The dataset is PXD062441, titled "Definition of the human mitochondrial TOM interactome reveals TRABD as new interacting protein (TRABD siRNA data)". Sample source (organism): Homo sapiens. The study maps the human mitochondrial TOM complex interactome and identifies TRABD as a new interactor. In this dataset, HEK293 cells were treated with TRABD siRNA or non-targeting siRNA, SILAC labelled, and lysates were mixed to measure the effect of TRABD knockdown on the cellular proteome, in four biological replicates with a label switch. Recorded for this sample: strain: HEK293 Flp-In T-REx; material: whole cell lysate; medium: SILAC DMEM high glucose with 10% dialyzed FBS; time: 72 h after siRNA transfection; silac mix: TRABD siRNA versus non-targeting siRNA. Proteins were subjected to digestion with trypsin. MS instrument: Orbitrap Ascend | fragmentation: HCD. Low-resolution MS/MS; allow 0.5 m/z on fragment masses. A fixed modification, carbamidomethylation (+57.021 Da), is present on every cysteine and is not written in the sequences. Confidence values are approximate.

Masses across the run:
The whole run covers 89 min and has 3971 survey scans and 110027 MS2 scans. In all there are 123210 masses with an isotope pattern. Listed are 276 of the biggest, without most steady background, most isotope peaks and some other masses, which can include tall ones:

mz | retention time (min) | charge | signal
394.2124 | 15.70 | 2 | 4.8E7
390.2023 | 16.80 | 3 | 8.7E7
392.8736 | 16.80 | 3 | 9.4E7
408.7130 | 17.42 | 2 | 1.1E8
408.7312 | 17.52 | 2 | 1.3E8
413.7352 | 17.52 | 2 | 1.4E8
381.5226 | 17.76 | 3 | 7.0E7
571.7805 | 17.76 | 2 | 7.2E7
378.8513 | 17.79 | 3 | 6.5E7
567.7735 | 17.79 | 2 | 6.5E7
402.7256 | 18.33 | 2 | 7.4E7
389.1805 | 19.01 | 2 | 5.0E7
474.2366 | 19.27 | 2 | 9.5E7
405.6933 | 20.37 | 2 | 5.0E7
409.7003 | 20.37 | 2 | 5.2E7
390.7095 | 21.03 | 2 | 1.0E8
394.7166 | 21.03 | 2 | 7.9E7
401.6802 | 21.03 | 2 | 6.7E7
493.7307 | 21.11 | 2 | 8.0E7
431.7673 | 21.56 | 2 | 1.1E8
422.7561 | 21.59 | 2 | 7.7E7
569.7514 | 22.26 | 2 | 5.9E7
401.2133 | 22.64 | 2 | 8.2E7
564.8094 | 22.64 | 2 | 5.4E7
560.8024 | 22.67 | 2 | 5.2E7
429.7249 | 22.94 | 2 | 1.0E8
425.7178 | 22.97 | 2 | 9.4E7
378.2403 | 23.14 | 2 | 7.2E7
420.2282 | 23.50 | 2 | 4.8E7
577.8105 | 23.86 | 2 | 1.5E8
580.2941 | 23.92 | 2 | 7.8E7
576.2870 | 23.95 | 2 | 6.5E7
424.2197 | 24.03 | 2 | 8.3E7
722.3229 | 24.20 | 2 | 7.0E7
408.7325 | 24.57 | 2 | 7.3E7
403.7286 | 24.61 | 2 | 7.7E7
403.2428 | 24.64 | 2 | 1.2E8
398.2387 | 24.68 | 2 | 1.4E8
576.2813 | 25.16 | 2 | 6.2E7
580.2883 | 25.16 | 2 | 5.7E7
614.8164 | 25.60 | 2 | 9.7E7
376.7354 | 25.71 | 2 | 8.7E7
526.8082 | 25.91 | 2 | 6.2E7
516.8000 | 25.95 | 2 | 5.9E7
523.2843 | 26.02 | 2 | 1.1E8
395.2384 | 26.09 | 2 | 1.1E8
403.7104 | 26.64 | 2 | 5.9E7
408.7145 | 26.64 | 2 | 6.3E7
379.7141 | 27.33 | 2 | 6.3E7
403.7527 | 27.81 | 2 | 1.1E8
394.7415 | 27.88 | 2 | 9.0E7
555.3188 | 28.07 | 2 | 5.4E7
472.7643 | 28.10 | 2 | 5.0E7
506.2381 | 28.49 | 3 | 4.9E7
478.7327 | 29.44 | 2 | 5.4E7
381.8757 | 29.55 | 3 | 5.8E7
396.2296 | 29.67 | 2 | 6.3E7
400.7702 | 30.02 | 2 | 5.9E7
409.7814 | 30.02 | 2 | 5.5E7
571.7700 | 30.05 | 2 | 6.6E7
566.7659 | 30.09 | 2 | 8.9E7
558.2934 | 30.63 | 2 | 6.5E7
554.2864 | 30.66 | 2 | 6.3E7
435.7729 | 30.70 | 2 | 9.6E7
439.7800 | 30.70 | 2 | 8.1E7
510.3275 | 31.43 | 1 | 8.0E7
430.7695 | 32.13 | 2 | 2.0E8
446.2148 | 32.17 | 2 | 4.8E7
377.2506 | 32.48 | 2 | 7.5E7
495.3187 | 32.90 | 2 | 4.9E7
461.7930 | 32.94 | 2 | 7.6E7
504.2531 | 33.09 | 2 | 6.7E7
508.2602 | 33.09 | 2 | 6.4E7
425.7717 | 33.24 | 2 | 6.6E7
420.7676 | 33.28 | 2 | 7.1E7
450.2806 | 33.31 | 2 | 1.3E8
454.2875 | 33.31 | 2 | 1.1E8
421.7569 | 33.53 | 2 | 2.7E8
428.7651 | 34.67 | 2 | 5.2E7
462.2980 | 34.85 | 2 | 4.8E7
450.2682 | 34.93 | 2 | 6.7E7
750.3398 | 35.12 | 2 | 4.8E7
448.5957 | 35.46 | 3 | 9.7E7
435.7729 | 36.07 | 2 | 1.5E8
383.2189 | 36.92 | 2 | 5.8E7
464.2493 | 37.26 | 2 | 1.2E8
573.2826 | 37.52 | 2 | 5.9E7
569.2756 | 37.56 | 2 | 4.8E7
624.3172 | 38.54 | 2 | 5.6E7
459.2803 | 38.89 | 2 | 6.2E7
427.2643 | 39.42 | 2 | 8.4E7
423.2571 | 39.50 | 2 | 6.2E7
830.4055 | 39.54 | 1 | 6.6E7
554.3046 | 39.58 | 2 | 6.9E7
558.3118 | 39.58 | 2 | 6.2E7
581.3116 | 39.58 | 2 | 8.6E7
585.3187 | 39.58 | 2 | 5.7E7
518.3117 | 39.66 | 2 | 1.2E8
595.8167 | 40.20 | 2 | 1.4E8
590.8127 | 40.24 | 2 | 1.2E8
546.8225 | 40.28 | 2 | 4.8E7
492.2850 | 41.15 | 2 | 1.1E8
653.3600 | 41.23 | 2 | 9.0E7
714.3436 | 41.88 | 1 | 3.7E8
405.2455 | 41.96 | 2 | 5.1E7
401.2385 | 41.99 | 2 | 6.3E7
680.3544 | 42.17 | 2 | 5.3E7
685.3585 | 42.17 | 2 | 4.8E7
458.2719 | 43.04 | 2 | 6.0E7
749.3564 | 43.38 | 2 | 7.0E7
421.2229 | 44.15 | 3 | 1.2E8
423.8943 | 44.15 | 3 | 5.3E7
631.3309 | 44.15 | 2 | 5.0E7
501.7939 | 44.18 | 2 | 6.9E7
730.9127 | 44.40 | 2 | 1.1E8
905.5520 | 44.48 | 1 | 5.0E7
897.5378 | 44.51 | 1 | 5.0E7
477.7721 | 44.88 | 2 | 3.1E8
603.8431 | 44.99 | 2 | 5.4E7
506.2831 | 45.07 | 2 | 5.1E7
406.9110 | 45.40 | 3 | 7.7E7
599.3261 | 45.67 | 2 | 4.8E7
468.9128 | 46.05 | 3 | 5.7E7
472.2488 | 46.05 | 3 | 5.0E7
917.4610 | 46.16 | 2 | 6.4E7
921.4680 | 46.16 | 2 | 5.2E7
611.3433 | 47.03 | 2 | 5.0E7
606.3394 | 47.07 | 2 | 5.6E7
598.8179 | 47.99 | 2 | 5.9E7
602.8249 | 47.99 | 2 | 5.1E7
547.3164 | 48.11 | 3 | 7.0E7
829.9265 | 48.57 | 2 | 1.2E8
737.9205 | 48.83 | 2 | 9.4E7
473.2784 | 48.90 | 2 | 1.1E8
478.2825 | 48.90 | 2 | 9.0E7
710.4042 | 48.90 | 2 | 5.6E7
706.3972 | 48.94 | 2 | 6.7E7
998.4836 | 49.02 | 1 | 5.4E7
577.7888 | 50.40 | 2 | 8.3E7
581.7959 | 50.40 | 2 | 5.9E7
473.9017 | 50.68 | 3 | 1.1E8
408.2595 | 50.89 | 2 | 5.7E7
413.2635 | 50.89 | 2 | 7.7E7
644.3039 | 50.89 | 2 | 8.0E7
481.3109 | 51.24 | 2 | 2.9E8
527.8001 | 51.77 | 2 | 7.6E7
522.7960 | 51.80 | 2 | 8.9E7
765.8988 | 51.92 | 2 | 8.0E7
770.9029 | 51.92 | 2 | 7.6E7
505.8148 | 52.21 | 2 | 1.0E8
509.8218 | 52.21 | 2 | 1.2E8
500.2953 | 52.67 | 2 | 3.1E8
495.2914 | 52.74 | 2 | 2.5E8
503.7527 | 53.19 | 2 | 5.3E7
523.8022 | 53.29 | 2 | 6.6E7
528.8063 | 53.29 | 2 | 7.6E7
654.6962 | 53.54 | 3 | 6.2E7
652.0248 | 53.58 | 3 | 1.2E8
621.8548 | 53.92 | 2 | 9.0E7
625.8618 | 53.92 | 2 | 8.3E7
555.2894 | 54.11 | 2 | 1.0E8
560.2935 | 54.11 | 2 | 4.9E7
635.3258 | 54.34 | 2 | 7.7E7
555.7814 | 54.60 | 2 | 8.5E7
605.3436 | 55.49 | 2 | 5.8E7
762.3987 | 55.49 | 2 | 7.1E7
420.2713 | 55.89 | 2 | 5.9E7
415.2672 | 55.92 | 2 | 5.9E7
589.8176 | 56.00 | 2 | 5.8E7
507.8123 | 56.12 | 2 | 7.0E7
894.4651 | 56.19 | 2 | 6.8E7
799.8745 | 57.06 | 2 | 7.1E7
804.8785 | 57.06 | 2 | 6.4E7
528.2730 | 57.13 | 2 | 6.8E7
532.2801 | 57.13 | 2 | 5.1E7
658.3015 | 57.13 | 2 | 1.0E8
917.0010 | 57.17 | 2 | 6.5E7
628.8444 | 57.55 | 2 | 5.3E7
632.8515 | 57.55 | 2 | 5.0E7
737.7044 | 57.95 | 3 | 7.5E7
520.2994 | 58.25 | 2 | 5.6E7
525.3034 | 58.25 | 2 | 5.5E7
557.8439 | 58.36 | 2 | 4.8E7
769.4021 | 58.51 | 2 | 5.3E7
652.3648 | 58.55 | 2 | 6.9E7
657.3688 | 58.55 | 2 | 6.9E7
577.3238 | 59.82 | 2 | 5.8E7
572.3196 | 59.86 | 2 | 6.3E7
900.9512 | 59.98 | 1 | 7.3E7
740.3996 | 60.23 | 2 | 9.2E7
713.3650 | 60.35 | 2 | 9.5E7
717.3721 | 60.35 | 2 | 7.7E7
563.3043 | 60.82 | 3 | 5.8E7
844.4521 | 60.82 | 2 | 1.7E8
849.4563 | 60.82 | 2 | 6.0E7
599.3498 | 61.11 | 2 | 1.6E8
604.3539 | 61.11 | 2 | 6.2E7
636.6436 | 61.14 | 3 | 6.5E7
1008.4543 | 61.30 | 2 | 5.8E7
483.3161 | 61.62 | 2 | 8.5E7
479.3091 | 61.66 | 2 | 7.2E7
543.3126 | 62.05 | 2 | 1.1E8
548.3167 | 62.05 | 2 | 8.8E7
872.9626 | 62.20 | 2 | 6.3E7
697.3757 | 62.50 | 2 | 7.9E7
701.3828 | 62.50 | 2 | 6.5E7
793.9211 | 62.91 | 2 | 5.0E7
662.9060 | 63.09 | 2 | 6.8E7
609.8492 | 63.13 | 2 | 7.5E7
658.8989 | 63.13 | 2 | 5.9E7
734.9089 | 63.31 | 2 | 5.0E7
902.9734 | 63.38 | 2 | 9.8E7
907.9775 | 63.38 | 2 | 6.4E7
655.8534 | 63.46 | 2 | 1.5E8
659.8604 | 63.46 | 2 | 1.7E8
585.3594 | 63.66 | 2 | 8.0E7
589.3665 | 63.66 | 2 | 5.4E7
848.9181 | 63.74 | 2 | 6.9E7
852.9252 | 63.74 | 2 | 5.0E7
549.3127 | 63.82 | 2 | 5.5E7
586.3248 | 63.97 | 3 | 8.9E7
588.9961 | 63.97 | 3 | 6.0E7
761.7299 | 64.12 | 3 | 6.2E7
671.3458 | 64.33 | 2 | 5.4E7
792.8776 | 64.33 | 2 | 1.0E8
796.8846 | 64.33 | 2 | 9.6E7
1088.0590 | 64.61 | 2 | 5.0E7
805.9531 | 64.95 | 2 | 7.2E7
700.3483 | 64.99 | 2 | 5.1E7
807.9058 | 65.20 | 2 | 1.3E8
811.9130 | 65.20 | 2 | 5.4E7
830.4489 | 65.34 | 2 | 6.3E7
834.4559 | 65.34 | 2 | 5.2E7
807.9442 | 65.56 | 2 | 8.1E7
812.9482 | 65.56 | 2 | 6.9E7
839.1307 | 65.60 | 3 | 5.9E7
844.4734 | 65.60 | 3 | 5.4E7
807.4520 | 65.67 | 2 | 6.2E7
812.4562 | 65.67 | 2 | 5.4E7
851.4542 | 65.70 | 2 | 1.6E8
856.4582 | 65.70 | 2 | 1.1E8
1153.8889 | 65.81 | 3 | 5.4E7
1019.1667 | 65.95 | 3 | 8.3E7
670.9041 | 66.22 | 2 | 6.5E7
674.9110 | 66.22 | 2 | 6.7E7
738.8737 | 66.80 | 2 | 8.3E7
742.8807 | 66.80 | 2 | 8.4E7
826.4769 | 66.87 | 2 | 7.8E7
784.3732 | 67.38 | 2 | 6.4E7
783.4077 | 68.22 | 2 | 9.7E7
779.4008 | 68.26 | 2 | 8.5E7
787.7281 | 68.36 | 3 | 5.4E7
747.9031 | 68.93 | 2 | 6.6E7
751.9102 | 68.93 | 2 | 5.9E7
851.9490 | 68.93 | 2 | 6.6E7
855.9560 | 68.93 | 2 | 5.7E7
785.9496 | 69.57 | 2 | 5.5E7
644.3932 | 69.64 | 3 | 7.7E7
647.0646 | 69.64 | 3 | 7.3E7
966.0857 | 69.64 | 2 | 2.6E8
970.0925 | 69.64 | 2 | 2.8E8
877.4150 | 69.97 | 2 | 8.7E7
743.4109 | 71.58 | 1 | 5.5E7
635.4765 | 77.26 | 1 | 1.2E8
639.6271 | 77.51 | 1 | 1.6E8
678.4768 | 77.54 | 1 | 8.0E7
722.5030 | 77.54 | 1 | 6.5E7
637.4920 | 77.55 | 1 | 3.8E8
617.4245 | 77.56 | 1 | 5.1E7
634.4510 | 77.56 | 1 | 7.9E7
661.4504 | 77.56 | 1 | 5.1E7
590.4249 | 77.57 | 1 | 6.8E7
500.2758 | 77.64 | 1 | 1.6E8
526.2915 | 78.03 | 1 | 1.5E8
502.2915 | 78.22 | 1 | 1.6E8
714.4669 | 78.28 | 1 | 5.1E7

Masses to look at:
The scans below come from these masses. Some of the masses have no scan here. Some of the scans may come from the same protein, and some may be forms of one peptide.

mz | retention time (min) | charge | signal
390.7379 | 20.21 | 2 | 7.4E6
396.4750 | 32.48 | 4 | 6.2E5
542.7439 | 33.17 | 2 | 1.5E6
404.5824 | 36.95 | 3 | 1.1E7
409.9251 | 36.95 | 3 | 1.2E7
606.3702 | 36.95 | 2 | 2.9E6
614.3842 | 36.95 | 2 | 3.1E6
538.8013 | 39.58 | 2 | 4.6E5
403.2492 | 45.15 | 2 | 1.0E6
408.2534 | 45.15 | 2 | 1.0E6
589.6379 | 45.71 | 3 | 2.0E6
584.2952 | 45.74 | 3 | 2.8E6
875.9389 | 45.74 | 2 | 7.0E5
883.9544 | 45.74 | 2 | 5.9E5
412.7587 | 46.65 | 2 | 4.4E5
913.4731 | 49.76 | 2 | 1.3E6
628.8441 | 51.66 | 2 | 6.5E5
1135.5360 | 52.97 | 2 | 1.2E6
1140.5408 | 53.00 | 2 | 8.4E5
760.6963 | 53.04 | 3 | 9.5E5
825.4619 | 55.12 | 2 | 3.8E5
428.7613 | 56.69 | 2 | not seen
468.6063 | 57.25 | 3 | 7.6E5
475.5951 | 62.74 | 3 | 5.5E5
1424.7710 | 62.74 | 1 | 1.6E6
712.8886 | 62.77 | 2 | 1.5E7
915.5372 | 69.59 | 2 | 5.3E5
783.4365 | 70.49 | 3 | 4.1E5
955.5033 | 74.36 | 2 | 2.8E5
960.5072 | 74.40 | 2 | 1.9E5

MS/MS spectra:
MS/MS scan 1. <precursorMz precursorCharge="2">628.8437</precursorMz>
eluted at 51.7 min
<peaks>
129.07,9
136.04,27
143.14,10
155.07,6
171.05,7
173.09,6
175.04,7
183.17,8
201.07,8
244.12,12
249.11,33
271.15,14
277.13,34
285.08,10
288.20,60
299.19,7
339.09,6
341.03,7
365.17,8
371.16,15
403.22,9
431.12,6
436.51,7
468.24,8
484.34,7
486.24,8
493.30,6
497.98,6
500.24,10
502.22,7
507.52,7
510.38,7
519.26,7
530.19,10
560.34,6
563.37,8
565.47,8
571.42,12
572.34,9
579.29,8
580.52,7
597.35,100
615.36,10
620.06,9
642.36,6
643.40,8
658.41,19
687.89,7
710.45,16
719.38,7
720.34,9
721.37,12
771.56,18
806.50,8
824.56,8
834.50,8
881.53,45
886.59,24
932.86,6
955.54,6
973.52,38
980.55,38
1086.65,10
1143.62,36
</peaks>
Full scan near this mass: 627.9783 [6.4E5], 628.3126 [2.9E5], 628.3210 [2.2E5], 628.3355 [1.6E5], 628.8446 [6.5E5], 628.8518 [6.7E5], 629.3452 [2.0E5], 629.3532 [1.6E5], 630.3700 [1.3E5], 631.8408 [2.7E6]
Putative IDs: {"IGISDISSLSEK[+8.0142]": "very strong, 99%"}
Source protein: Telomere-associated protein RIF1 (RIF1, Q5UIP0)
Annotated peaks:
a2+: 143.14
y1+: 155.07
b2+: 171.05
y3+ or b4+: 371.16
b5-H2O+: 468.24
y4+: 484.34
b5+: 486.24
y11-H2O++: 563.37
y5+: 571.42
p-H2O++: 620.06
y6+: 658.41
y7+: 771.56
y8+ or b9+: 886.59
y9+: 973.52
y10+: 1086.65
y11+: 1143.62

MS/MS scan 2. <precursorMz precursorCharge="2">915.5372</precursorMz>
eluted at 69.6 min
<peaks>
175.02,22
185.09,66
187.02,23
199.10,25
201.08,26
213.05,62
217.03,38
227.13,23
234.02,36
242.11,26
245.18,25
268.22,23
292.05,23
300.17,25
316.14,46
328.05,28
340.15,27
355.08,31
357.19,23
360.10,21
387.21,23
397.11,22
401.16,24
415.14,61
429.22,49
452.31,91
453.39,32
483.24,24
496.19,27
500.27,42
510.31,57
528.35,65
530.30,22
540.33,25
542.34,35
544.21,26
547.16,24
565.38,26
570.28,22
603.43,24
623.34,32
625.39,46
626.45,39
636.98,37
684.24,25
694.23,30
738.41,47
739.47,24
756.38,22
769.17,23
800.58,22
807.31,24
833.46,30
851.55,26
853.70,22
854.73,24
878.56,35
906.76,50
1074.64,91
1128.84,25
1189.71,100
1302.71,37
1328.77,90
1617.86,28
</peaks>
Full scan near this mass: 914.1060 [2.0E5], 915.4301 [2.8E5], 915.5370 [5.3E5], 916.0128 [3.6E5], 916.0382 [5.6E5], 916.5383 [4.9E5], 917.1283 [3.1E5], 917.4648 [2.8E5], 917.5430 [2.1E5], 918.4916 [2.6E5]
Putative IDs: {"LVSDIIDPVALEIPLSK[+8.0142]": "very strong, 99%"}
Source protein: Telomere-associated protein RIF1 (RIF1, Q5UIP0)
Annotated peaks:
a2+: 185.09
b2+: 213.05
y2+: 242.11
b3+: 300.17
y3+: 355.08
a4+: 387.21
b4-H2O+: 397.11
b4+: 415.14
y4+: 452.31
y4+ M+1: 453.39
a5+: 500.27
b5-H2O+: 510.31
b5+: 528.35
y5+: 565.38
b6-H2O+: 623.34
y6+: 694.23
b7-H2O+: 738.41
b7-H2O+ M+1: 739.47
b7+: 756.38
y15-H2O++: 800.58
y7+: 807.31
y8+: 878.56
p-H2O++: 906.76
y10+: 1074.64
y11+: 1189.71
y12+: 1302.71
y15+: 1617.86

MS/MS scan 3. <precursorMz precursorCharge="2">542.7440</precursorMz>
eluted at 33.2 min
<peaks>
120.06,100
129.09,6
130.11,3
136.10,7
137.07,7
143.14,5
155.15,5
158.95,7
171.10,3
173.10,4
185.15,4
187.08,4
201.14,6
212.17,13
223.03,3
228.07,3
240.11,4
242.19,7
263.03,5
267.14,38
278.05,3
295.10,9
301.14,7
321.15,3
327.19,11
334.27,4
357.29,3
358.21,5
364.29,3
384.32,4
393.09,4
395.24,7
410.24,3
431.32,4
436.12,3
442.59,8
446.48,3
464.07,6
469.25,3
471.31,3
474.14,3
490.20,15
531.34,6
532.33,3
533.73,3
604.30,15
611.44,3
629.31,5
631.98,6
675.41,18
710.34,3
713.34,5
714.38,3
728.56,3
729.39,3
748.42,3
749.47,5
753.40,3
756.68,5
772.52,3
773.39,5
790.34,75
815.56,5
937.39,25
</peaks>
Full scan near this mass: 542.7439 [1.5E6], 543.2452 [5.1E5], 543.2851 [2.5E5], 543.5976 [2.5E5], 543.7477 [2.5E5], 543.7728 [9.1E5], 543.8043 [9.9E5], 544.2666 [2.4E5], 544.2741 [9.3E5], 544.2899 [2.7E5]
Putative IDs: {"FFDANYDGK[+8.0142]": "very strong, 99%"}
Source protein: Microtubule-associated protein RP/EB family member 1 (MAPRE1, Q15691) (or a close relative)
Annotated peaks:
immonium Y: 136.10
y1+: 155.15
y2+: 212.17
a2+: 267.14
b2+: 295.10
y3+: 327.19
b3+: 410.24
y8++: 469.25
y4+: 490.20
y5+: 604.30
y6+: 675.41
y7-NH3+: 773.39
y7+: 790.34
y8+: 937.39

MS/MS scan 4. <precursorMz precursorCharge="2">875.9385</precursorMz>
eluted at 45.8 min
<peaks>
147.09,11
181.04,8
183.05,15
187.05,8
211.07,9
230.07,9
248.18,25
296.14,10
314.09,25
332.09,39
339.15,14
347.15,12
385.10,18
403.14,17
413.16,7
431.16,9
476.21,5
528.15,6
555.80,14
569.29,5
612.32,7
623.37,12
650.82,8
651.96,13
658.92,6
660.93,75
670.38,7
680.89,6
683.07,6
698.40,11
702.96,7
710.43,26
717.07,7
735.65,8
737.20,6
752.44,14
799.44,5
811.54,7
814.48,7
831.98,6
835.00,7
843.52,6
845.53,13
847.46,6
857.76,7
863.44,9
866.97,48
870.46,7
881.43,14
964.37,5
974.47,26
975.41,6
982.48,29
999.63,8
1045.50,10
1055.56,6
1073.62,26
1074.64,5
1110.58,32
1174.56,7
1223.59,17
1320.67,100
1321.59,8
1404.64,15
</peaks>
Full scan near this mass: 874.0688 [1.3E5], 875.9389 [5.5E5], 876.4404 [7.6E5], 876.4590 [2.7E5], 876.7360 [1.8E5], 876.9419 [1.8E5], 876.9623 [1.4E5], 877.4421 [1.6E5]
Putative IDs: {"ESDVPLKTEEFEVTK": "very strong, 99%"}
Source protein: Myeloid-derived growth factor (MYDGF, Q969H8)
Annotated peaks:
y1+: 147.09
y2-H2O+: 230.07
y2+: 248.18
b3-H2O+: 314.09
b3+: 332.09
y3+: 347.15
a4+: 403.14
b4-H2O+: 413.16
b4+: 431.16
y4+: 476.21
b5+: 528.15
y9++ or b10-H2O++: 555.80
y10++: 612.32
y5+: 623.37
y11-H2O++: 651.96
y11++: 660.93
b12++: 702.96
y12++: 710.43
y14++: 811.54
y7-H2O+: 863.44
p-H2O++: 866.97
b8+: 870.46
y7+: 881.43
y8-H2O+: 964.37
y8+: 982.48
b9+: 999.63
y9+: 1110.58
y10+: 1223.59
y11+: 1320.67
y11+ M+1: 1321.59
b12+: 1404.64

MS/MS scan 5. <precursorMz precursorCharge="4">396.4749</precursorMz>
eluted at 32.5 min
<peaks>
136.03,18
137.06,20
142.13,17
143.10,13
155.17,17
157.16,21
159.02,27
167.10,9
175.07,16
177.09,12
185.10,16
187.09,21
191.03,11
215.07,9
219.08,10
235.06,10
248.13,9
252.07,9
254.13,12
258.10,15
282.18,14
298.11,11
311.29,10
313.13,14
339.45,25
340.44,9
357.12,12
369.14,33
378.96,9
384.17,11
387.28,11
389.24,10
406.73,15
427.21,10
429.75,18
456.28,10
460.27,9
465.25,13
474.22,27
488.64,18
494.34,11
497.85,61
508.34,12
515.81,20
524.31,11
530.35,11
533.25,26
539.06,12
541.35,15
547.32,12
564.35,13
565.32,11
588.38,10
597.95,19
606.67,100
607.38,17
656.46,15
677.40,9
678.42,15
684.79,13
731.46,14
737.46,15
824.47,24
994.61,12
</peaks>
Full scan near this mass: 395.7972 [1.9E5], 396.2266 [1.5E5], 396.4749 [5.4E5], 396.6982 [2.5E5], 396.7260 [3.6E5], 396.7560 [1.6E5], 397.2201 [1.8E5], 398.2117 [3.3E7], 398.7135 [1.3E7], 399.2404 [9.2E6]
Putative IDs: {"LTGVFAPR[+10.0083]PSTGPHK[+8.0142]": "very strong, 99%"}
Source protein: Small ribosomal subunit protein eS4, X isoform (RPS4X, P62701) (or a close relative)
Annotated peaks:
y1+: 155.17
a2+: 187.09
b2+: 215.07
b3-H2O+: 254.13
y3+: 389.24
y9++: 497.85
y10++: 533.25
y5+: 547.32
b12++ or y11-H2O++: 597.95
y11++: 606.67
y12++: 656.46
y13++: 684.79
y7+: 731.46
y9+: 994.61

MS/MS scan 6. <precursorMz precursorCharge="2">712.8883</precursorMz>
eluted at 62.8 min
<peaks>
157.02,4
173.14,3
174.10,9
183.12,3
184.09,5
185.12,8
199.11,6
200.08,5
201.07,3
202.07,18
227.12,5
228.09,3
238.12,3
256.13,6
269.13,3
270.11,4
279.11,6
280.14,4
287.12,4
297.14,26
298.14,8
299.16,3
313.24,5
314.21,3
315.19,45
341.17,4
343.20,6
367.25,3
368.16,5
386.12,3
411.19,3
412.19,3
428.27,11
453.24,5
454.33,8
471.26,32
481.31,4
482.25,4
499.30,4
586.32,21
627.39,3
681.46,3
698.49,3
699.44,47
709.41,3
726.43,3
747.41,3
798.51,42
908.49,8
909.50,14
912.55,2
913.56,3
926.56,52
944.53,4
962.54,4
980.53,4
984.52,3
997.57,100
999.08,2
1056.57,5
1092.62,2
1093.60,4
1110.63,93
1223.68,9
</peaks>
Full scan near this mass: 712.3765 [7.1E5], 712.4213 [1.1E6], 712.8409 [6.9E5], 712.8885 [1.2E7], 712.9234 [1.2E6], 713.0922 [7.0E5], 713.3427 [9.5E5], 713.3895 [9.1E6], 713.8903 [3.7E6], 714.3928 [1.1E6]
Putative IDs: {"NSILAQVLDQSAR[+10.0083]": "very strong, 99%"}
Source protein: Programmed cell death protein 5 (PDCD5, O14737)
Annotated peaks:
a2+: 174.10
b2-H2O+: 184.09
b2+: 202.07
y2-H2O+: 238.12
y2+: 256.13
a3+: 287.12
b3-H2O+: 297.14
b3+: 315.19
y3+: 343.20
b4-NH3+: 411.19
b4+: 428.27
y4-H2O+: 453.24
y4-NH3+: 454.33
y4+: 471.26
b5-H2O+: 481.31
b5+: 499.30
y5+: 586.32
b6+: 627.39
y6-H2O+: 681.46
y6+: 699.44
b7-NH3+: 709.41
b7+: 726.43
y7+: 798.51
y8-H2O+: 908.49
y8-NH3+: 909.50
y8+: 926.56
y9-NH3+: 980.53
y9+: 997.57
y10-H2O+: 1092.62
y10-NH3+: 1093.60
y10+: 1110.63
y11+: 1223.68

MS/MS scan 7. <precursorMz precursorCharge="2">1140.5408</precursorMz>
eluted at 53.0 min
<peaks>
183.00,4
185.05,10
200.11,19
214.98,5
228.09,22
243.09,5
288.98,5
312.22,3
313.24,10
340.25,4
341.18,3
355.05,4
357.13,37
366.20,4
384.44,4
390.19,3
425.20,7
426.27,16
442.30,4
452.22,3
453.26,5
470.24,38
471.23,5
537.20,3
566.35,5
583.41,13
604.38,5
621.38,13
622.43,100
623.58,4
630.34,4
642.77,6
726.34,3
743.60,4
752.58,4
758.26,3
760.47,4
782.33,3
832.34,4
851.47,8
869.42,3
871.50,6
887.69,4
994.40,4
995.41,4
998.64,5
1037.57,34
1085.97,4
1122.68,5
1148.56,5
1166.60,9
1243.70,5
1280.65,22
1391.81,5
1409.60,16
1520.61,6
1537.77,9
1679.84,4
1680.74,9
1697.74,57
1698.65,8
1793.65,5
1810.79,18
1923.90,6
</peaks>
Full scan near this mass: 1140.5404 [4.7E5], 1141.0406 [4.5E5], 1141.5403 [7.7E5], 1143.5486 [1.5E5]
Putative IDs: {"NIELICQENEGENDPVLQR[+10.0083]": "very strong, 99%"}
Source protein: Microtubule-associated protein RP/EB family member 1 (MAPRE1, Q15691)
Annotated peaks:
y1+: 185.05
a2+: 200.11
b2+: 228.09
y2+: 313.24
b3-NH3+: 340.25
b3+: 357.13
y3+: 426.27
a4+: 442.30
b4-H2O+: 452.22
b4-NH3+: 453.26
b4+: 470.24
b4+ M+1: 471.23
b5-NH3+: 566.35
b5+: 583.41
y5-H2O+: 604.38
y5+: 622.43
y5+ M+1: 623.58
b6-NH3+: 726.34
y13-H2O++: 760.47
y7+: 851.47
b7+: 871.50
y9+: 1037.57
y10-H2O+: 1148.56
y10+: 1166.60
b10+: 1243.70
y11+: 1280.65
y12+: 1409.60
y13-NH3+: 1520.61
y13+: 1537.77
y14-H2O+: 1679.84
y14-NH3+: 1680.74
y14+: 1697.74
y14+ M+1: 1698.65
y15+: 1810.79
y16+: 1923.90

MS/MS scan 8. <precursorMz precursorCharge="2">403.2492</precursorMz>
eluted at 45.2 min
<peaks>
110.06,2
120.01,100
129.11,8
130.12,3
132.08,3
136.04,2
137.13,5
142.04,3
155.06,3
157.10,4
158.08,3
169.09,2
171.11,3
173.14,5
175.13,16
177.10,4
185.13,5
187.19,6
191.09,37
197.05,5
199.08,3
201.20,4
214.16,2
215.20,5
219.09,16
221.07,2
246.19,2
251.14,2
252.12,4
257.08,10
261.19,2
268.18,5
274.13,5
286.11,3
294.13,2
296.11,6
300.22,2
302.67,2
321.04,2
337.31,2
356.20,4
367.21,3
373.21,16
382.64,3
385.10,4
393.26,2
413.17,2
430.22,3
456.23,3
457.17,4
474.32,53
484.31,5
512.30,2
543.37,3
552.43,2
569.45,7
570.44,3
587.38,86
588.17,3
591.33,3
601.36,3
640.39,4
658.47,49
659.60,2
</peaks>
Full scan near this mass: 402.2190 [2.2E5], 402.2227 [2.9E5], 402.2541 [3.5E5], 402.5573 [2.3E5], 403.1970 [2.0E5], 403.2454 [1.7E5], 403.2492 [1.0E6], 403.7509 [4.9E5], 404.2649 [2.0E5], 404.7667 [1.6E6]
Putative IDs: {"FALTVVR": "very strong, 99%"}
Source protein: Fructose-2,6-bisphosphatase TIGAR (TIGAR, Q9NQ88)
Annotated peaks:
y1-H2O+: 157.10
y1+: 175.13
a2+: 191.09
b2+: 219.09
y2-NH3+: 257.08
y2+: 274.13
y3-NH3+: 356.20
y3+: 373.21
y4+: 474.32
y5-H2O+: 569.45
y5+: 587.38
y6-H2O+: 640.39
y6+: 658.47
y6+ M+1: 659.60

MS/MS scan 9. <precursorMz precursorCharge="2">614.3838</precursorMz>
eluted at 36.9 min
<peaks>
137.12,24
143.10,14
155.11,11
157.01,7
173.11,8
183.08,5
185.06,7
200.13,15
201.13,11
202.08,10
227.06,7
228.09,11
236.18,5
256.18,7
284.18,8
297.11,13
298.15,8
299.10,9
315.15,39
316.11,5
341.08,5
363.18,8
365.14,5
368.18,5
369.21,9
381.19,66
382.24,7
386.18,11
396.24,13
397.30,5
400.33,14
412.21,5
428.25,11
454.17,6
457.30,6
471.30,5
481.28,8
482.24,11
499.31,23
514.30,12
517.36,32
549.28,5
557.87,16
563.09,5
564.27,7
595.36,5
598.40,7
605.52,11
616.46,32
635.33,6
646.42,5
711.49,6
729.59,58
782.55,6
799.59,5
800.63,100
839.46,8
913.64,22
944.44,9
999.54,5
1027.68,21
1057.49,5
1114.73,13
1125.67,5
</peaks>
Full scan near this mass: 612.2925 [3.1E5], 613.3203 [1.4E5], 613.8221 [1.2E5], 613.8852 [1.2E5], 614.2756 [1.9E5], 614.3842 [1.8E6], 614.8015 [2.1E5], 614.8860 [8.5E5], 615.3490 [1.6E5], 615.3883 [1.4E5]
Putative IDs: {"LSNLALVK[+8.0142]PEK[+8.0142]": "very strong, 99%"}
Source protein: Programmed cell death protein 5 (PDCD5, O14737)
Annotated peaks:
y1-H2O+: 137.12
y1+: 155.11
a2+: 173.11
b2-H2O+: 183.08
b2+: 201.13
y2+: 284.18
b3-H2O+: 297.11
b3+: 315.15
y3-H2O+: 363.18
y3+: 381.19
y3+ M+1: 382.24
a4+: 400.33
b4+: 428.25
y8++: 457.30
a5+: 471.30
b5-H2O+: 481.28
b5-NH3+: 482.24
b5+: 499.31
y9++: 514.30
y4+: 517.36
y10++: 557.87
b6-NH3+: 595.36
y5-H2O+: 598.40
p-H2O++: 605.52
y5+: 616.46
y6+: 729.59
y7-H2O+: 782.55
y7+: 800.63
y8+: 913.64
y9+: 1027.68
y10+: 1114.73

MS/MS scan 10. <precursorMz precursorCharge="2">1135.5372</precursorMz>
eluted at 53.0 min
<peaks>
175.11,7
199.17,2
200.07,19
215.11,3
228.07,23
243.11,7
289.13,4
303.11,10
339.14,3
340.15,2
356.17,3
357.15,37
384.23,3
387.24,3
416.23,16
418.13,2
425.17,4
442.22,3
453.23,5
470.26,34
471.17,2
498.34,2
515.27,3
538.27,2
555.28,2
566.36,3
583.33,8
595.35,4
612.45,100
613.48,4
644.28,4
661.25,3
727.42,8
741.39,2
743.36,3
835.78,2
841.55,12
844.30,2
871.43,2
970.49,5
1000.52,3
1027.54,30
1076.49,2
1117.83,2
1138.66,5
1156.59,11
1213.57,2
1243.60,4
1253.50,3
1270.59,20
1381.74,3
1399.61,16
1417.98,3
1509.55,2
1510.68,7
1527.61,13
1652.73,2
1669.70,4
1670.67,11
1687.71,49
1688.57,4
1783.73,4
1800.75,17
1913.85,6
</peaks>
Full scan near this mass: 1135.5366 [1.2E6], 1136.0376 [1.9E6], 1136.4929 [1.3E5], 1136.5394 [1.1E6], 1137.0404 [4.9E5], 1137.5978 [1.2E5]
Compared with scan 7, the neutral mass is about 10.01 Da lighter. The peaks in common include scan 7's b2+, b3+, b4+, b5+, b7+ and b10+. Shifted by that mass: that scan's y1+ to 175.11, y2+ to 303.11, y3+ to 416.23, y5+ to 612.45, y7+ to 841.55.
Putative IDs: {"NIELICQENEGENDPVLQR": "very strong, 99%"}
Source protein: Microtubule-associated protein RP/EB family member 1 (MAPRE1, Q15691)
Annotated peaks:
y1+: 175.11
a2+: 200.07
b2+: 228.07
y2+: 303.11
b3-H2O+: 339.14
b3+: 357.15
y3+: 416.23
a4+: 442.22
b4-NH3+: 453.23
b4+: 470.26
b4+ M+1: 471.17
y4-NH3+: 498.34
y4+: 515.27
a5+: 555.28
b5-NH3+: 566.36
b5+: 583.33
y5-NH3+: 595.35
y5+: 612.45
y5+ M+1: 613.48
y6+: 727.42
b6+: 743.36
y7+: 841.55
y14++: 844.30
b7+: 871.43
y8+: 970.49
b8+: 1000.52
y9+: 1027.54
y10-H2O+: 1138.66
y10+: 1156.59
b10+: 1243.60
y11-NH3+: 1253.50
y11+: 1270.59
y12-H2O+: 1381.74
y12+: 1399.61
y13-NH3+: 1510.68
y13+: 1527.61
y14-H2O+: 1669.70
y14-NH3+: 1670.67
y14+: 1687.71
y14+ M+1: 1688.57
y15-NH3+: 1783.73
y15+: 1800.75
y16+: 1913.85

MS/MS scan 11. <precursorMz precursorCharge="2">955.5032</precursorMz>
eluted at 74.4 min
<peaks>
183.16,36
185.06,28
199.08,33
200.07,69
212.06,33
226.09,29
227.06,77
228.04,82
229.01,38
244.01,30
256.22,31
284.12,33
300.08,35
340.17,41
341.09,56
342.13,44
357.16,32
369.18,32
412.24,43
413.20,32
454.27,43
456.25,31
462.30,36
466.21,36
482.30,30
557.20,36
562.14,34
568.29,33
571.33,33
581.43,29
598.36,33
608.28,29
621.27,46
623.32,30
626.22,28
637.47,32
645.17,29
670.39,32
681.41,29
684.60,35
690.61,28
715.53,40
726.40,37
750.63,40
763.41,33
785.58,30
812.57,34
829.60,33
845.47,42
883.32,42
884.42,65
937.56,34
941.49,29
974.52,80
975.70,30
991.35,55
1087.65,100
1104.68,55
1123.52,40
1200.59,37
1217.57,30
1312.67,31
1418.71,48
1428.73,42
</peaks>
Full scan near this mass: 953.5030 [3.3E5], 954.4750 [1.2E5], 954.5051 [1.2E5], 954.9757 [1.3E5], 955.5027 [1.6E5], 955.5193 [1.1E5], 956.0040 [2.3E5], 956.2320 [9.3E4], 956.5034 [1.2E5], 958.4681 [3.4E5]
Putative IDs: {"SGSFINSLLQLEELGFR": "strong, 90%"}
Source protein: Telomere-associated protein RIF1 (RIF1, Q5UIP0)
Annotated peaks:
y5+: 621.27
y8+: 991.35
y9+: 1104.68
y10+: 1217.57
y12+: 1418.71

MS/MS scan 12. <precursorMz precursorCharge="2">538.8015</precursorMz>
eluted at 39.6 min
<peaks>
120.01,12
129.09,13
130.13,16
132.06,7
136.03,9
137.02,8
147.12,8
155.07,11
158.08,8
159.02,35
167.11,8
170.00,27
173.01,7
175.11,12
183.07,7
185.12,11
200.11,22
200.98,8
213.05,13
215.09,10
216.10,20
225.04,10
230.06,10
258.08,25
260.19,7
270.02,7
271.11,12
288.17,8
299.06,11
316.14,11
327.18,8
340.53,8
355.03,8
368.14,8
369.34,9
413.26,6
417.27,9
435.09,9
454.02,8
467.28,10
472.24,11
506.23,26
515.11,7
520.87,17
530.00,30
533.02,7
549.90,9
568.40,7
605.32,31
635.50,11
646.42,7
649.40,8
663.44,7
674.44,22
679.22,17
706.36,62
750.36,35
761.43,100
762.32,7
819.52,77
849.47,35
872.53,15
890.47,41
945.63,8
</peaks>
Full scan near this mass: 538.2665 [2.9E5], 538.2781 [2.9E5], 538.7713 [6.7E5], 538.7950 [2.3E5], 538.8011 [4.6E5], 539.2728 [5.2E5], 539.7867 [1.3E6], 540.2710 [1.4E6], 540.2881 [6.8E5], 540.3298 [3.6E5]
Putative IDs: {"TGVLTVASYR[+10.0083]": "very strong, 99%"}
Source protein: Prolyl 4-hydroxylase subunit alpha-2 (P4HA2, O15460)
Annotated peaks:
immonium Y: 136.03
b2+: 159.02
y1-H2O+: 167.11
y1+: 185.12
a3+: 230.06
b3+: 258.08
y3+: 435.09
b5+: 472.24
y4+: 506.23
p-H2O++: 530.00
y5+: 605.32
y6+: 706.36
y7+: 819.52

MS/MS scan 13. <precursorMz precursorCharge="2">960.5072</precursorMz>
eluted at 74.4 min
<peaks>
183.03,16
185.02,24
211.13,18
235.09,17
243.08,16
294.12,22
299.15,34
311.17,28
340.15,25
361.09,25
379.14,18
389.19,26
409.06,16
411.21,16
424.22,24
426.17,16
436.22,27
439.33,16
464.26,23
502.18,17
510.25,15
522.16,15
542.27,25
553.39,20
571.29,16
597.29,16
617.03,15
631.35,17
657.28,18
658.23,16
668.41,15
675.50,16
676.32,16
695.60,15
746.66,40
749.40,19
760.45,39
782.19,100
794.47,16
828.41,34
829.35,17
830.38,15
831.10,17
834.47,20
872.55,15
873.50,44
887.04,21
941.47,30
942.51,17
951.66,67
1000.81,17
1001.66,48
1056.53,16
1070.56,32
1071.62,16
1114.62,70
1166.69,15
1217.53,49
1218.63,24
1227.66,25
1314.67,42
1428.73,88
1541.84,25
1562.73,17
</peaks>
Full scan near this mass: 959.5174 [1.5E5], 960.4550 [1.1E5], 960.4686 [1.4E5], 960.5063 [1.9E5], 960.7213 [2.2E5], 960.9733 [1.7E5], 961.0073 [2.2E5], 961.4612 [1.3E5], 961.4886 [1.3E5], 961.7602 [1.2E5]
Relative to scan 11, the neutral mass is about 10.01 Da heavier. Moved by the same mass: scan 11's y5+ to 631.35, y8+ to 1001.66, y9+ to 1114.62, y10+ to 1227.66, y12+ to 1428.73.
Putative IDs: {"SGSFINSLLQLEELGFR[+10.0083]": "very strong, 99%"}
Source protein: Telomere-associated protein RIF1 (RIF1, Q5UIP0)
Annotated peaks:
y1+: 185.02
b4-H2O+: 361.09
b4+: 379.14
y3+: 389.19
a5+: 464.26
y4+: 502.18
y5+: 631.35
y6+: 760.45
y7+: 873.50
p-H2O++: 951.66
y8+: 1001.66
y9+: 1114.62
y10+: 1227.66
y11+: 1314.67
y12+: 1428.73
y13+: 1541.84

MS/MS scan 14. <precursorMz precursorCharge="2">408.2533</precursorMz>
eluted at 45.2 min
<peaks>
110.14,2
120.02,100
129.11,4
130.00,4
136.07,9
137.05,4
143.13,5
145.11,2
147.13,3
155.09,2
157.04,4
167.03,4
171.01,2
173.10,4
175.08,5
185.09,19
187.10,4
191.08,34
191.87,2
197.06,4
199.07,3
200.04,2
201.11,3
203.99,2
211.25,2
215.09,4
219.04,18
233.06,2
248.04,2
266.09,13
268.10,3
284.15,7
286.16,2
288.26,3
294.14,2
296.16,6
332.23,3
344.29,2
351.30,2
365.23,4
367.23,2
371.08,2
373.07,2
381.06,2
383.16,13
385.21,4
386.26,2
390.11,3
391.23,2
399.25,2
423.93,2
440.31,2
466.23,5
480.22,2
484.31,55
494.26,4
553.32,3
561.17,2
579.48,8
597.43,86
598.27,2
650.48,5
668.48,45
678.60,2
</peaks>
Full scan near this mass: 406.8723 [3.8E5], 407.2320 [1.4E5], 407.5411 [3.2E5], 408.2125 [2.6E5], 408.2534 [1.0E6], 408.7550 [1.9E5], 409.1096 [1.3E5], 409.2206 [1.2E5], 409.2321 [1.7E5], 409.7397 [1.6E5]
Compared with scan 8, the neutral mass is about 10.01 Da heavier. Recurring here: that scan's b2+. Moved by the same mass: that scan's y1+ to 185.09, y2+ to 284.15, y3+ to 383.16, y4+ to 484.31, y5+ to 597.43.
Putative IDs: {"FALTVVR[+10.0083]": "very strong, 99%"}
Source protein: Fructose-2,6-bisphosphatase TIGAR (TIGAR, Q9NQ88)
Annotated peaks:
y1-H2O+: 167.03
y1+: 185.09
a2+: 191.08
b2-H2O+: 201.11
b2+: 219.04
y2-H2O+: 266.09
y2+: 284.15
b3+: 332.23
y3-H2O+: 365.23
y3+: 383.16
y4-H2O+: 466.23
y4+: 484.31
y5+: 597.43
y5+ M+1: 598.27
y6-H2O+: 650.48
y6+: 668.48

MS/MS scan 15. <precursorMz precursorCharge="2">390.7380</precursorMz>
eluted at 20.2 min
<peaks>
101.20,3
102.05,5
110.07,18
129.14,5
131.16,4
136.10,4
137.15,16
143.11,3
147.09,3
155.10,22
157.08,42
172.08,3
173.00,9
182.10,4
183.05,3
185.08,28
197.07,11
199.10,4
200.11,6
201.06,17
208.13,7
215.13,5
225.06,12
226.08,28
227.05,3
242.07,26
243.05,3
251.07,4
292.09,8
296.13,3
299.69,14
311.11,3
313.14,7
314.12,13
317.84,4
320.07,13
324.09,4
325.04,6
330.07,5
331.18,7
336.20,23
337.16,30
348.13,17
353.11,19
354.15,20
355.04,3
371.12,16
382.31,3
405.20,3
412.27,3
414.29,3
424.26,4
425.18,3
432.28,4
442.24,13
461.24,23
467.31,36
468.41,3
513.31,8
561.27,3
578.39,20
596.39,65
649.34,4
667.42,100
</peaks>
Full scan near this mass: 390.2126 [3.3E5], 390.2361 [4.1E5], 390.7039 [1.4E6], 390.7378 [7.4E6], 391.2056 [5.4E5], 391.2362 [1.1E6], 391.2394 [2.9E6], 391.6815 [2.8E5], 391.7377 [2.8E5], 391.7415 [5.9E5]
Putative IDs: {"LAELQAK[+8.0142]": "very strong, 99%"}
Source protein: Programmed cell death protein 5 (PDCD5, O14737) (or a close relative)
Annotated peaks:
y1-H2O+: 137.15
y1+: 155.10
a2+: 157.08
b2+: 185.08
y2-H2O+: 208.13
y2+: 226.08
b3-H2O+: 296.13
b3+: 314.12
y3-H2O+: 336.20
y3-NH3+: 337.16
y3+: 354.15
y3+ M+1: 355.04
y4+: 467.31
y4+ M+1: 468.41
y5+: 596.39
y6-H2O+: 649.34
y6+: 667.42

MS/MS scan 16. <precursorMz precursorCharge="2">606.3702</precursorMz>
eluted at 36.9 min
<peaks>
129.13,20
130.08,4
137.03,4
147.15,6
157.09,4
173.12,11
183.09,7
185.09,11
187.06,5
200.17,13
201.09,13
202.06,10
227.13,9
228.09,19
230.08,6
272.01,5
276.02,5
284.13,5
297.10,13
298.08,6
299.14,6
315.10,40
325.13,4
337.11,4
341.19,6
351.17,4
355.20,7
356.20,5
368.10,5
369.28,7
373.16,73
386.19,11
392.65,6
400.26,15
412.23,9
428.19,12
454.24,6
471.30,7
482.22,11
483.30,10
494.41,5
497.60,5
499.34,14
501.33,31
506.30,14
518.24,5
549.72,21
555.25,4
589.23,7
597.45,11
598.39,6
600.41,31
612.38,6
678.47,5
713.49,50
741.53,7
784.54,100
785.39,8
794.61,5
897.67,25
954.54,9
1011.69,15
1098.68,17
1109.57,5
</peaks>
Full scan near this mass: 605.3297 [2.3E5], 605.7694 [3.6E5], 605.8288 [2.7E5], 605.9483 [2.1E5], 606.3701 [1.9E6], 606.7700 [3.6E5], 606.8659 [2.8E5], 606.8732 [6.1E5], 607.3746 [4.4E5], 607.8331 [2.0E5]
Relative to scan 9, the neutral mass is about 16.03 Da lighter. Recurring here: that scan's b2+, b3+, b4+ and b5+. Shifted by that mass: scan 9's y4+ to 501.33, y5+ to 600.41, y6+ to 713.49, y7+ to 784.54, y8+ to 897.67.
Putative IDs: {"LSNLALVKPEK": "very strong, 99%"}
Source protein: Programmed cell death protein 5 (PDCD5, O14737)
Annotated peaks:
y1-H2O+: 129.13
y1+: 147.15
a2+: 173.12
b2-H2O+: 183.09
b2+: 201.09
b3-H2O+: 297.10
b3+: 315.10
y3-H2O+: 355.20
y3+: 373.16
a4+: 400.26
b4+: 428.19
a5+: 471.30
b5-NH3+: 482.22
b5+: 499.34
y4+: 501.33
y9++: 506.30
y10++: 549.72
p-H2O++: 597.45
y5+: 600.41
b6+: 612.38
y6+: 713.49
y7+: 784.54
y7+ M+1: 785.39
y8+: 897.67
y9+: 1011.69
y10+: 1098.68

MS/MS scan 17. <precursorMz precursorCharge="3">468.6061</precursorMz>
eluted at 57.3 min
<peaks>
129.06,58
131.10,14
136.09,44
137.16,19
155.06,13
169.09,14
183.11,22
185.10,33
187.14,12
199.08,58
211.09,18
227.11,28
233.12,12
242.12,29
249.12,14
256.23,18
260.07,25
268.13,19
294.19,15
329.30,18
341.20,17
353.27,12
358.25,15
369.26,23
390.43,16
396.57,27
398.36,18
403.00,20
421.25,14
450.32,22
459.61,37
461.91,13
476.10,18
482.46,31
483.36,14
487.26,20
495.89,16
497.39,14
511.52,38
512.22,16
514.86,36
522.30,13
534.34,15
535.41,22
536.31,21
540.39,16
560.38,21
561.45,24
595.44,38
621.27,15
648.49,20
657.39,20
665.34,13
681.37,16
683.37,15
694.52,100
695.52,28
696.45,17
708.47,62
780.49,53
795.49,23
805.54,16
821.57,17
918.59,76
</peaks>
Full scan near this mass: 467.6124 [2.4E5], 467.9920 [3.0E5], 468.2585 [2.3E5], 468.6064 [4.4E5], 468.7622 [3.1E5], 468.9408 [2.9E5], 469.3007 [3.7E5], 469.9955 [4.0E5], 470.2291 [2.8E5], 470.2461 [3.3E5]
Putative IDs: {"LLMQPLSSIHVR[+10.0083]": "very strong, 99%"}
Source protein: Telomere-associated protein RIF1 (RIF1, Q5UIP0)
Annotated peaks:
y1+: 185.10
a2+: 199.08
b2+: 227.11
b3+: 358.25
y3+: 421.25
y8++: 459.61
y4+: 534.34
y5+: 621.27
y6+: 708.47
y7+: 821.57
y8+: 918.59

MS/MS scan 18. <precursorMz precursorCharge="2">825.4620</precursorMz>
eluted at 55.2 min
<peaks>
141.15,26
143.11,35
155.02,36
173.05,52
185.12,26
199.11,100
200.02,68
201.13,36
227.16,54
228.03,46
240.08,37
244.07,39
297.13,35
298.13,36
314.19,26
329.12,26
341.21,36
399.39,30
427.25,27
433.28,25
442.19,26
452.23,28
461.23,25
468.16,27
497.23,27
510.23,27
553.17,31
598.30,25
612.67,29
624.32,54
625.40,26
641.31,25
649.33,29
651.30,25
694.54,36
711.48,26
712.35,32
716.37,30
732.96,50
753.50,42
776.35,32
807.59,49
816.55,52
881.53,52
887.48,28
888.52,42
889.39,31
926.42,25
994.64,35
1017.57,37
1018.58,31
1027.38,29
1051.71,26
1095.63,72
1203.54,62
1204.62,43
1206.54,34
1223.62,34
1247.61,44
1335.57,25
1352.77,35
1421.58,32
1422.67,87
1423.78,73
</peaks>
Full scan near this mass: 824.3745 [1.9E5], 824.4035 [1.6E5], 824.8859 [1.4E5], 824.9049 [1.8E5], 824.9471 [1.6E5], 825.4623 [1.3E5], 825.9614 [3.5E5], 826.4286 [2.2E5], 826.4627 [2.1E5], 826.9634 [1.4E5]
Putative IDs: {"LIAEQTLQENLIEK[+8.0142]": "very strong, 99%"}
Source protein: Telomere-associated protein RIF1 (RIF1, Q5UIP0)
Annotated peaks:
y1+: 155.02
a2+: 199.11
b2+: 227.16
b3+: 298.13
a4+: 399.39
b4+: 427.25
y4+: 510.23
y10++: 612.67
y5+: 624.32
y5+ M+1: 625.40
y12++: 712.35
y6+: 753.50
p-H2O++: 816.55
y7+: 881.53
y8+: 994.64
y9+: 1095.63
y10+: 1223.62
y11-NH3+: 1335.57
y11+: 1352.77
y12+: 1423.78

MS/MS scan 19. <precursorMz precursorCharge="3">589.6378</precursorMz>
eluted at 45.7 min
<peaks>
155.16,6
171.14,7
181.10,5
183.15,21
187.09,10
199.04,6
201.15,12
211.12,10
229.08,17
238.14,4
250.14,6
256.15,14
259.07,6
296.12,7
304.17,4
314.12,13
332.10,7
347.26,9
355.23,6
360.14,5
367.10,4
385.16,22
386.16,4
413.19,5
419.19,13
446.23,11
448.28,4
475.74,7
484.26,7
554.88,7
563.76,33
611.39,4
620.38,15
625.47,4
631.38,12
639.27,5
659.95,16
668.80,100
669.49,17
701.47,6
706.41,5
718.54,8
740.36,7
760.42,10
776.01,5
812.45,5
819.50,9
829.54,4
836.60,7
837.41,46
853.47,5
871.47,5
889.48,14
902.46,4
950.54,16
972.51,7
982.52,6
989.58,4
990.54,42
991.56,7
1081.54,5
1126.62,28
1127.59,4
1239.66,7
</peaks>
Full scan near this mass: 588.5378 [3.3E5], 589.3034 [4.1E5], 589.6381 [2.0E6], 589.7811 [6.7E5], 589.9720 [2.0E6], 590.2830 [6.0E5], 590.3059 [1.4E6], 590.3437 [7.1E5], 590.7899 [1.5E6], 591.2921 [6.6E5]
Relative to scan 4, this peptide measures about 16.03 Da heavier. Recurring here: scan 4's b3+. Shifted by that mass, divided by the ion's charge: that scan's y9+ to 1126.62, y10+ to 1239.66, y10++ to 620.38, y11++ to 668.80, y12++ to 718.54.
Putative IDs: {"ESDVPLK[+8.0142]TEEFEVTK[+8.0142]": "very strong, 99%"}
Source protein: Myeloid-derived growth factor (MYDGF, Q969H8)
Annotated peaks:
y1+: 155.16
b2-H2O+: 199.04
y2-H2O+: 238.14
y2+: 256.15
a3+: 304.17
b3-H2O+: 314.12
b3+: 332.10
y3+: 355.23
b4-H2O+: 413.19
y11+++: 446.23
y4+: 484.26
y9++: 563.76
y10-H2O++: 611.39
y10++: 620.38
y5+: 631.38
y11-H2O++: 659.95
y11++: 668.80
y12++: 718.54
y6+: 760.42
y13++: 776.01
y14++: 819.50
y7-H2O+: 871.47
y7+: 889.48
y8-H2O+: 972.51
b9-H2O+: 989.58
y8+: 990.54
y8+ M+1: 991.56
y9+: 1126.62
y9+ M+1: 1127.59
y10+: 1239.66

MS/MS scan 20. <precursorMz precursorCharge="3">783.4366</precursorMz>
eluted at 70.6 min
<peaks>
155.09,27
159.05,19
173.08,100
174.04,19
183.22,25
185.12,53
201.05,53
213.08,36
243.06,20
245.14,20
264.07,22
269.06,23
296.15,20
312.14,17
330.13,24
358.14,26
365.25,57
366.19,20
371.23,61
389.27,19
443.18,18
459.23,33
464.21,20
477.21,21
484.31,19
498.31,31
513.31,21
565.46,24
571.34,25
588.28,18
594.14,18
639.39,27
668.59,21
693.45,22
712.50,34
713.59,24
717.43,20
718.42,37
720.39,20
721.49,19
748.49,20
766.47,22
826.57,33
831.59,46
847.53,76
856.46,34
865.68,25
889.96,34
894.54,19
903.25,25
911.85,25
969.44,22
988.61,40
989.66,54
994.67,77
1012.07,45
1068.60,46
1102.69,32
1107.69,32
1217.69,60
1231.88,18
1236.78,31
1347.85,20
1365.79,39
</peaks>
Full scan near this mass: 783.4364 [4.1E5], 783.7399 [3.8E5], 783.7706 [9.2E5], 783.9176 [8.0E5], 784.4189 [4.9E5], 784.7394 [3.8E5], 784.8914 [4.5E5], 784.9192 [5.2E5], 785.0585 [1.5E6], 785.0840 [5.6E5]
Putative IDs: {"LVLSLEPLEHPLISSPSFFSK[+8.0142]": "very strong, 99%"}
Source protein: Telomere-associated protein RIF1 (RIF1, Q5UIP0)
Annotated peaks:
y1+: 155.09
a2+: 185.12
b2+: 213.08
y5++: 312.14
y3+: 389.27
y15+++: 565.46
y6+: 720.39
y15++: 847.53
b8+: 865.68
y8+: 894.54
y16++: 911.85
b9+: 994.67
y18++: 1012.07
y19++: 1068.60
y11+: 1217.69

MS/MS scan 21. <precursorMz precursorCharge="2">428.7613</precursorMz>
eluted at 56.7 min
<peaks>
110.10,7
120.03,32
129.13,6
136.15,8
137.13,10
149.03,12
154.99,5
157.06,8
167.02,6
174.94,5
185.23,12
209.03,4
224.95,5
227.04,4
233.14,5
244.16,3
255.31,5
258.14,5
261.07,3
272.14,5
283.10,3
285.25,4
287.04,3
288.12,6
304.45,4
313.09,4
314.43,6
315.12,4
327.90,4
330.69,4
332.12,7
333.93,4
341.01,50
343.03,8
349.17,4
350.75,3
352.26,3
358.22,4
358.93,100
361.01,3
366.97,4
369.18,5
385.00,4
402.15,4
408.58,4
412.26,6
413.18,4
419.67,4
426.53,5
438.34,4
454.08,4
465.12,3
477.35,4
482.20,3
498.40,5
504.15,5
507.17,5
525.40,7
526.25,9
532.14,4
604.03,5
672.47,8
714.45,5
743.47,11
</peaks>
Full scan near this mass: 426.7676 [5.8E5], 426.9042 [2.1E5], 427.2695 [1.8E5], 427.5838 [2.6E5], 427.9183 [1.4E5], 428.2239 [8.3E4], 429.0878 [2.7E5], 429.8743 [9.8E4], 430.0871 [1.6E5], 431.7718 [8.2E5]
Putative IDs: {"IAFIAWK[+8.0142]": "very strong, 99%"}
Source protein: Telomere-associated protein RIF1 (RIF1, Q5UIP0)
Annotated peaks:
immonium F: 120.03
y1-H2O+: 137.13
a2+: 157.06
b2+: 185.23
b3+: 332.12
y2+: 341.01
y3+: 412.26
b5-H2O+: 498.40
y4+: 525.40
y5+: 672.47
y6+: 743.47

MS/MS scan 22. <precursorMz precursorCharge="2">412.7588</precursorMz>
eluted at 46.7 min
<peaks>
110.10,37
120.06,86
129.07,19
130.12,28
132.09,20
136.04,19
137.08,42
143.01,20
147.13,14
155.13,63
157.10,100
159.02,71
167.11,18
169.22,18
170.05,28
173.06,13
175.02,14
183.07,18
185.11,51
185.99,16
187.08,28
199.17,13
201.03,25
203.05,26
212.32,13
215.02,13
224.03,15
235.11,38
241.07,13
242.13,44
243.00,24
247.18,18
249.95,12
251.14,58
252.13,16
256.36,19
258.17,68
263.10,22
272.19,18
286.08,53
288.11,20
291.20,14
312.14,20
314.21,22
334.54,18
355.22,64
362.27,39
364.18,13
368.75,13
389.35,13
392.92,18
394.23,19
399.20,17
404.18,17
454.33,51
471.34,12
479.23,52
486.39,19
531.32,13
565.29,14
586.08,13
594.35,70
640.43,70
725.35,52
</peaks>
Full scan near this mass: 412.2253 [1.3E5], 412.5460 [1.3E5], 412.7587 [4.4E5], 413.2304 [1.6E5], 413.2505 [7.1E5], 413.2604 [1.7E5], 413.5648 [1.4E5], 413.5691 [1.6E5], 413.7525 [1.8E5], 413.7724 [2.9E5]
Putative IDs: {"ALWVISK[+8.0142]": "very strong, 99%"}
Source protein: Telomere-associated protein RIF1 (RIF1, Q5UIP0)
Annotated peaks:
y1-H2O+: 137.08
y1+: 155.13
a2+: 157.10
immonium W: 159.02
b2-H2O+: 167.11
b2+: 185.11
y2+: 242.13
y3+: 355.22
y4+: 454.33
b5-H2O+: 565.29
y5+: 640.43

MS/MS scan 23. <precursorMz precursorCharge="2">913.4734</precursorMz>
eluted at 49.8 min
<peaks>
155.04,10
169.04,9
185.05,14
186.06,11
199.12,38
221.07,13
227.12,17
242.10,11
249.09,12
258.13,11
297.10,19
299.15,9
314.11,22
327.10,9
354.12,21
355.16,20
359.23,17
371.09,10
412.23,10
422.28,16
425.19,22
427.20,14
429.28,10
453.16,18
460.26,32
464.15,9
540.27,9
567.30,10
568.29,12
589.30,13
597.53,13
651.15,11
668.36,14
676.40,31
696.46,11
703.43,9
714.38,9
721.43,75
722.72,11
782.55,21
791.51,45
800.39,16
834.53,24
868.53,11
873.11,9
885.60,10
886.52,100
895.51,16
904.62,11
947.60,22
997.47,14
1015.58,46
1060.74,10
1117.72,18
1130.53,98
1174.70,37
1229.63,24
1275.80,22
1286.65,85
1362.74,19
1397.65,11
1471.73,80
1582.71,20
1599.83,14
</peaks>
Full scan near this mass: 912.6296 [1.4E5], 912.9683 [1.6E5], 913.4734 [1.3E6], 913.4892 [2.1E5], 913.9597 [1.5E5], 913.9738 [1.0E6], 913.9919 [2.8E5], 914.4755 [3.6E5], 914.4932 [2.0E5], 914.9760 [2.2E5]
Putative IDs: {"IIQGQGVDEPLSETGFK[+8.0142]": "very strong, 99%"}
Source protein: Fructose-2,6-bisphosphatase TIGAR (TIGAR, Q9NQ88)
Annotated peaks:
y1+: 155.04
a2+: 199.12
b2+: 227.12
a3+: 327.10
y3+: 359.23
b4+: 412.23
y4+: 460.26
b5+: 540.27
y5+: 589.30
a7+: 668.36
y6+: 676.40
b7+: 696.46
y15-H2O++: 791.51
y15++: 800.39
y8+: 886.52
p-H2O++: 904.62
y9-H2O+: 997.47
y9+: 1015.58
y10+: 1130.53
y11+: 1229.63
y12+: 1286.65
y13-NH3+: 1397.65
y14+: 1471.73
y15-NH3+: 1582.71
y15+: 1599.83

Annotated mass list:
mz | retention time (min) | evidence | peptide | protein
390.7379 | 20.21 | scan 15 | LAELQAK[+8.0142] | PDCD5 (or a close relative)
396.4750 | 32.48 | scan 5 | LTGVFAPR[+10.0083]PSTGPHK[+8.0142] | RPS4X (or a close relative)
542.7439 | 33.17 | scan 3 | FFDANYDGK[+8.0142] | MAPRE1 (or a close relative)
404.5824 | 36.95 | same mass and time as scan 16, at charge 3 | LSNLALVKPEK | PDCD5
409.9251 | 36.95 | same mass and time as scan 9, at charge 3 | LSNLALVK[+8.0142]PEK[+8.0142] | PDCD5
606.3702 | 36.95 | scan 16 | LSNLALVKPEK | PDCD5
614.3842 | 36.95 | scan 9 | LSNLALVK[+8.0142]PEK[+8.0142] | PDCD5
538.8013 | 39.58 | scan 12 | TGVLTVASYR[+10.0083] | P4HA2
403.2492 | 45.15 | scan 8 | FALTVVR | TIGAR
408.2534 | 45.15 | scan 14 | FALTVVR[+10.0083] | TIGAR
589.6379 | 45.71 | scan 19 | ESDVPLK[+8.0142]TEEFEVTK[+8.0142] | MYDGF
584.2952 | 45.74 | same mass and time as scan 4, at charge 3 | ESDVPLKTEEFEVTK | MYDGF
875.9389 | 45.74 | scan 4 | ESDVPLKTEEFEVTK | MYDGF
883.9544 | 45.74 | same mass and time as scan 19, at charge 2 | ESDVPLK[+8.0142]TEEFEVTK[+8.0142] | MYDGF
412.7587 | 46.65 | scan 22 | ALWVISK[+8.0142] | RIF1
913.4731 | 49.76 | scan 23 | IIQGQGVDEPLSETGFK[+8.0142] | TIGAR
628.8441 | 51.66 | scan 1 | IGISDISSLSEK[+8.0142] | RIF1
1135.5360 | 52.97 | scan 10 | NIELICQENEGENDPVLQR | MAPRE1
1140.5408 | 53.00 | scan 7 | NIELICQENEGENDPVLQR[+10.0083] | MAPRE1
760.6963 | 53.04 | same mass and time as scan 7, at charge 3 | NIELICQENEGENDPVLQR[+10.0083] | MAPRE1
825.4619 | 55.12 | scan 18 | LIAEQTLQENLIEK[+8.0142] | RIF1
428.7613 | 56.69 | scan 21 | IAFIAWK[+8.0142] | RIF1
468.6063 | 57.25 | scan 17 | LLMQPLSSIHVR[+10.0083] | RIF1
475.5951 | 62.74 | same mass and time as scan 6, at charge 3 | NSILAQVLDQSAR[+10.0083] | PDCD5
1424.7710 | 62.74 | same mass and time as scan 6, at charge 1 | NSILAQVLDQSAR[+10.0083] | PDCD5
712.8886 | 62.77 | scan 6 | NSILAQVLDQSAR[+10.0083] | PDCD5
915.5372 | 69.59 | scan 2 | LVSDIIDPVALEIPLSK[+8.0142] | RIF1
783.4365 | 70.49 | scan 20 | LVLSLEPLEHPLISSPSFFSK[+8.0142] | RIF1
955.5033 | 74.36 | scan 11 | SGSFINSLLQLEELGFR | RIF1
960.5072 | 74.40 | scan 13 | SGSFINSLLQLEELGFR[+10.0083] | RIF1

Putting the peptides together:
- Scans 1, 2, 11, 13, 17, 18, 20, 21 and 22: 8 peptides of Telomere-associated protein RIF1 (RIF1, Q5UIP0). These scans cover residues 119-125, 267-283, 292-298, 319-330, 453-473, 1468-1481, 1700-1711 and 2399-2415 of its 2472 residues.
- Scans 3, 7 and 10: 2 peptides of Microtubule-associated protein RP/EB family member 1 (MAPRE1, Q15691). These scans cover residues 114-122 and 223-241 of its 268 residues. 1 of the peptides could also come from a close relative.
- Scans 6, 9, 15 and 16: 3 peptides of Programmed cell death protein 5 (PDCD5, O14737). These scans cover residues 14-20, 41-53 and 56-66 of its 125 residues. 1 of the peptides could also come from a close relative.
- Scans 8, 14 and 23: 2 peptides of Fructose-2,6-bisphosphatase TIGAR (TIGAR, Q9NQ88). These scans cover residues 4-10 and 21-37 of its 270 residues.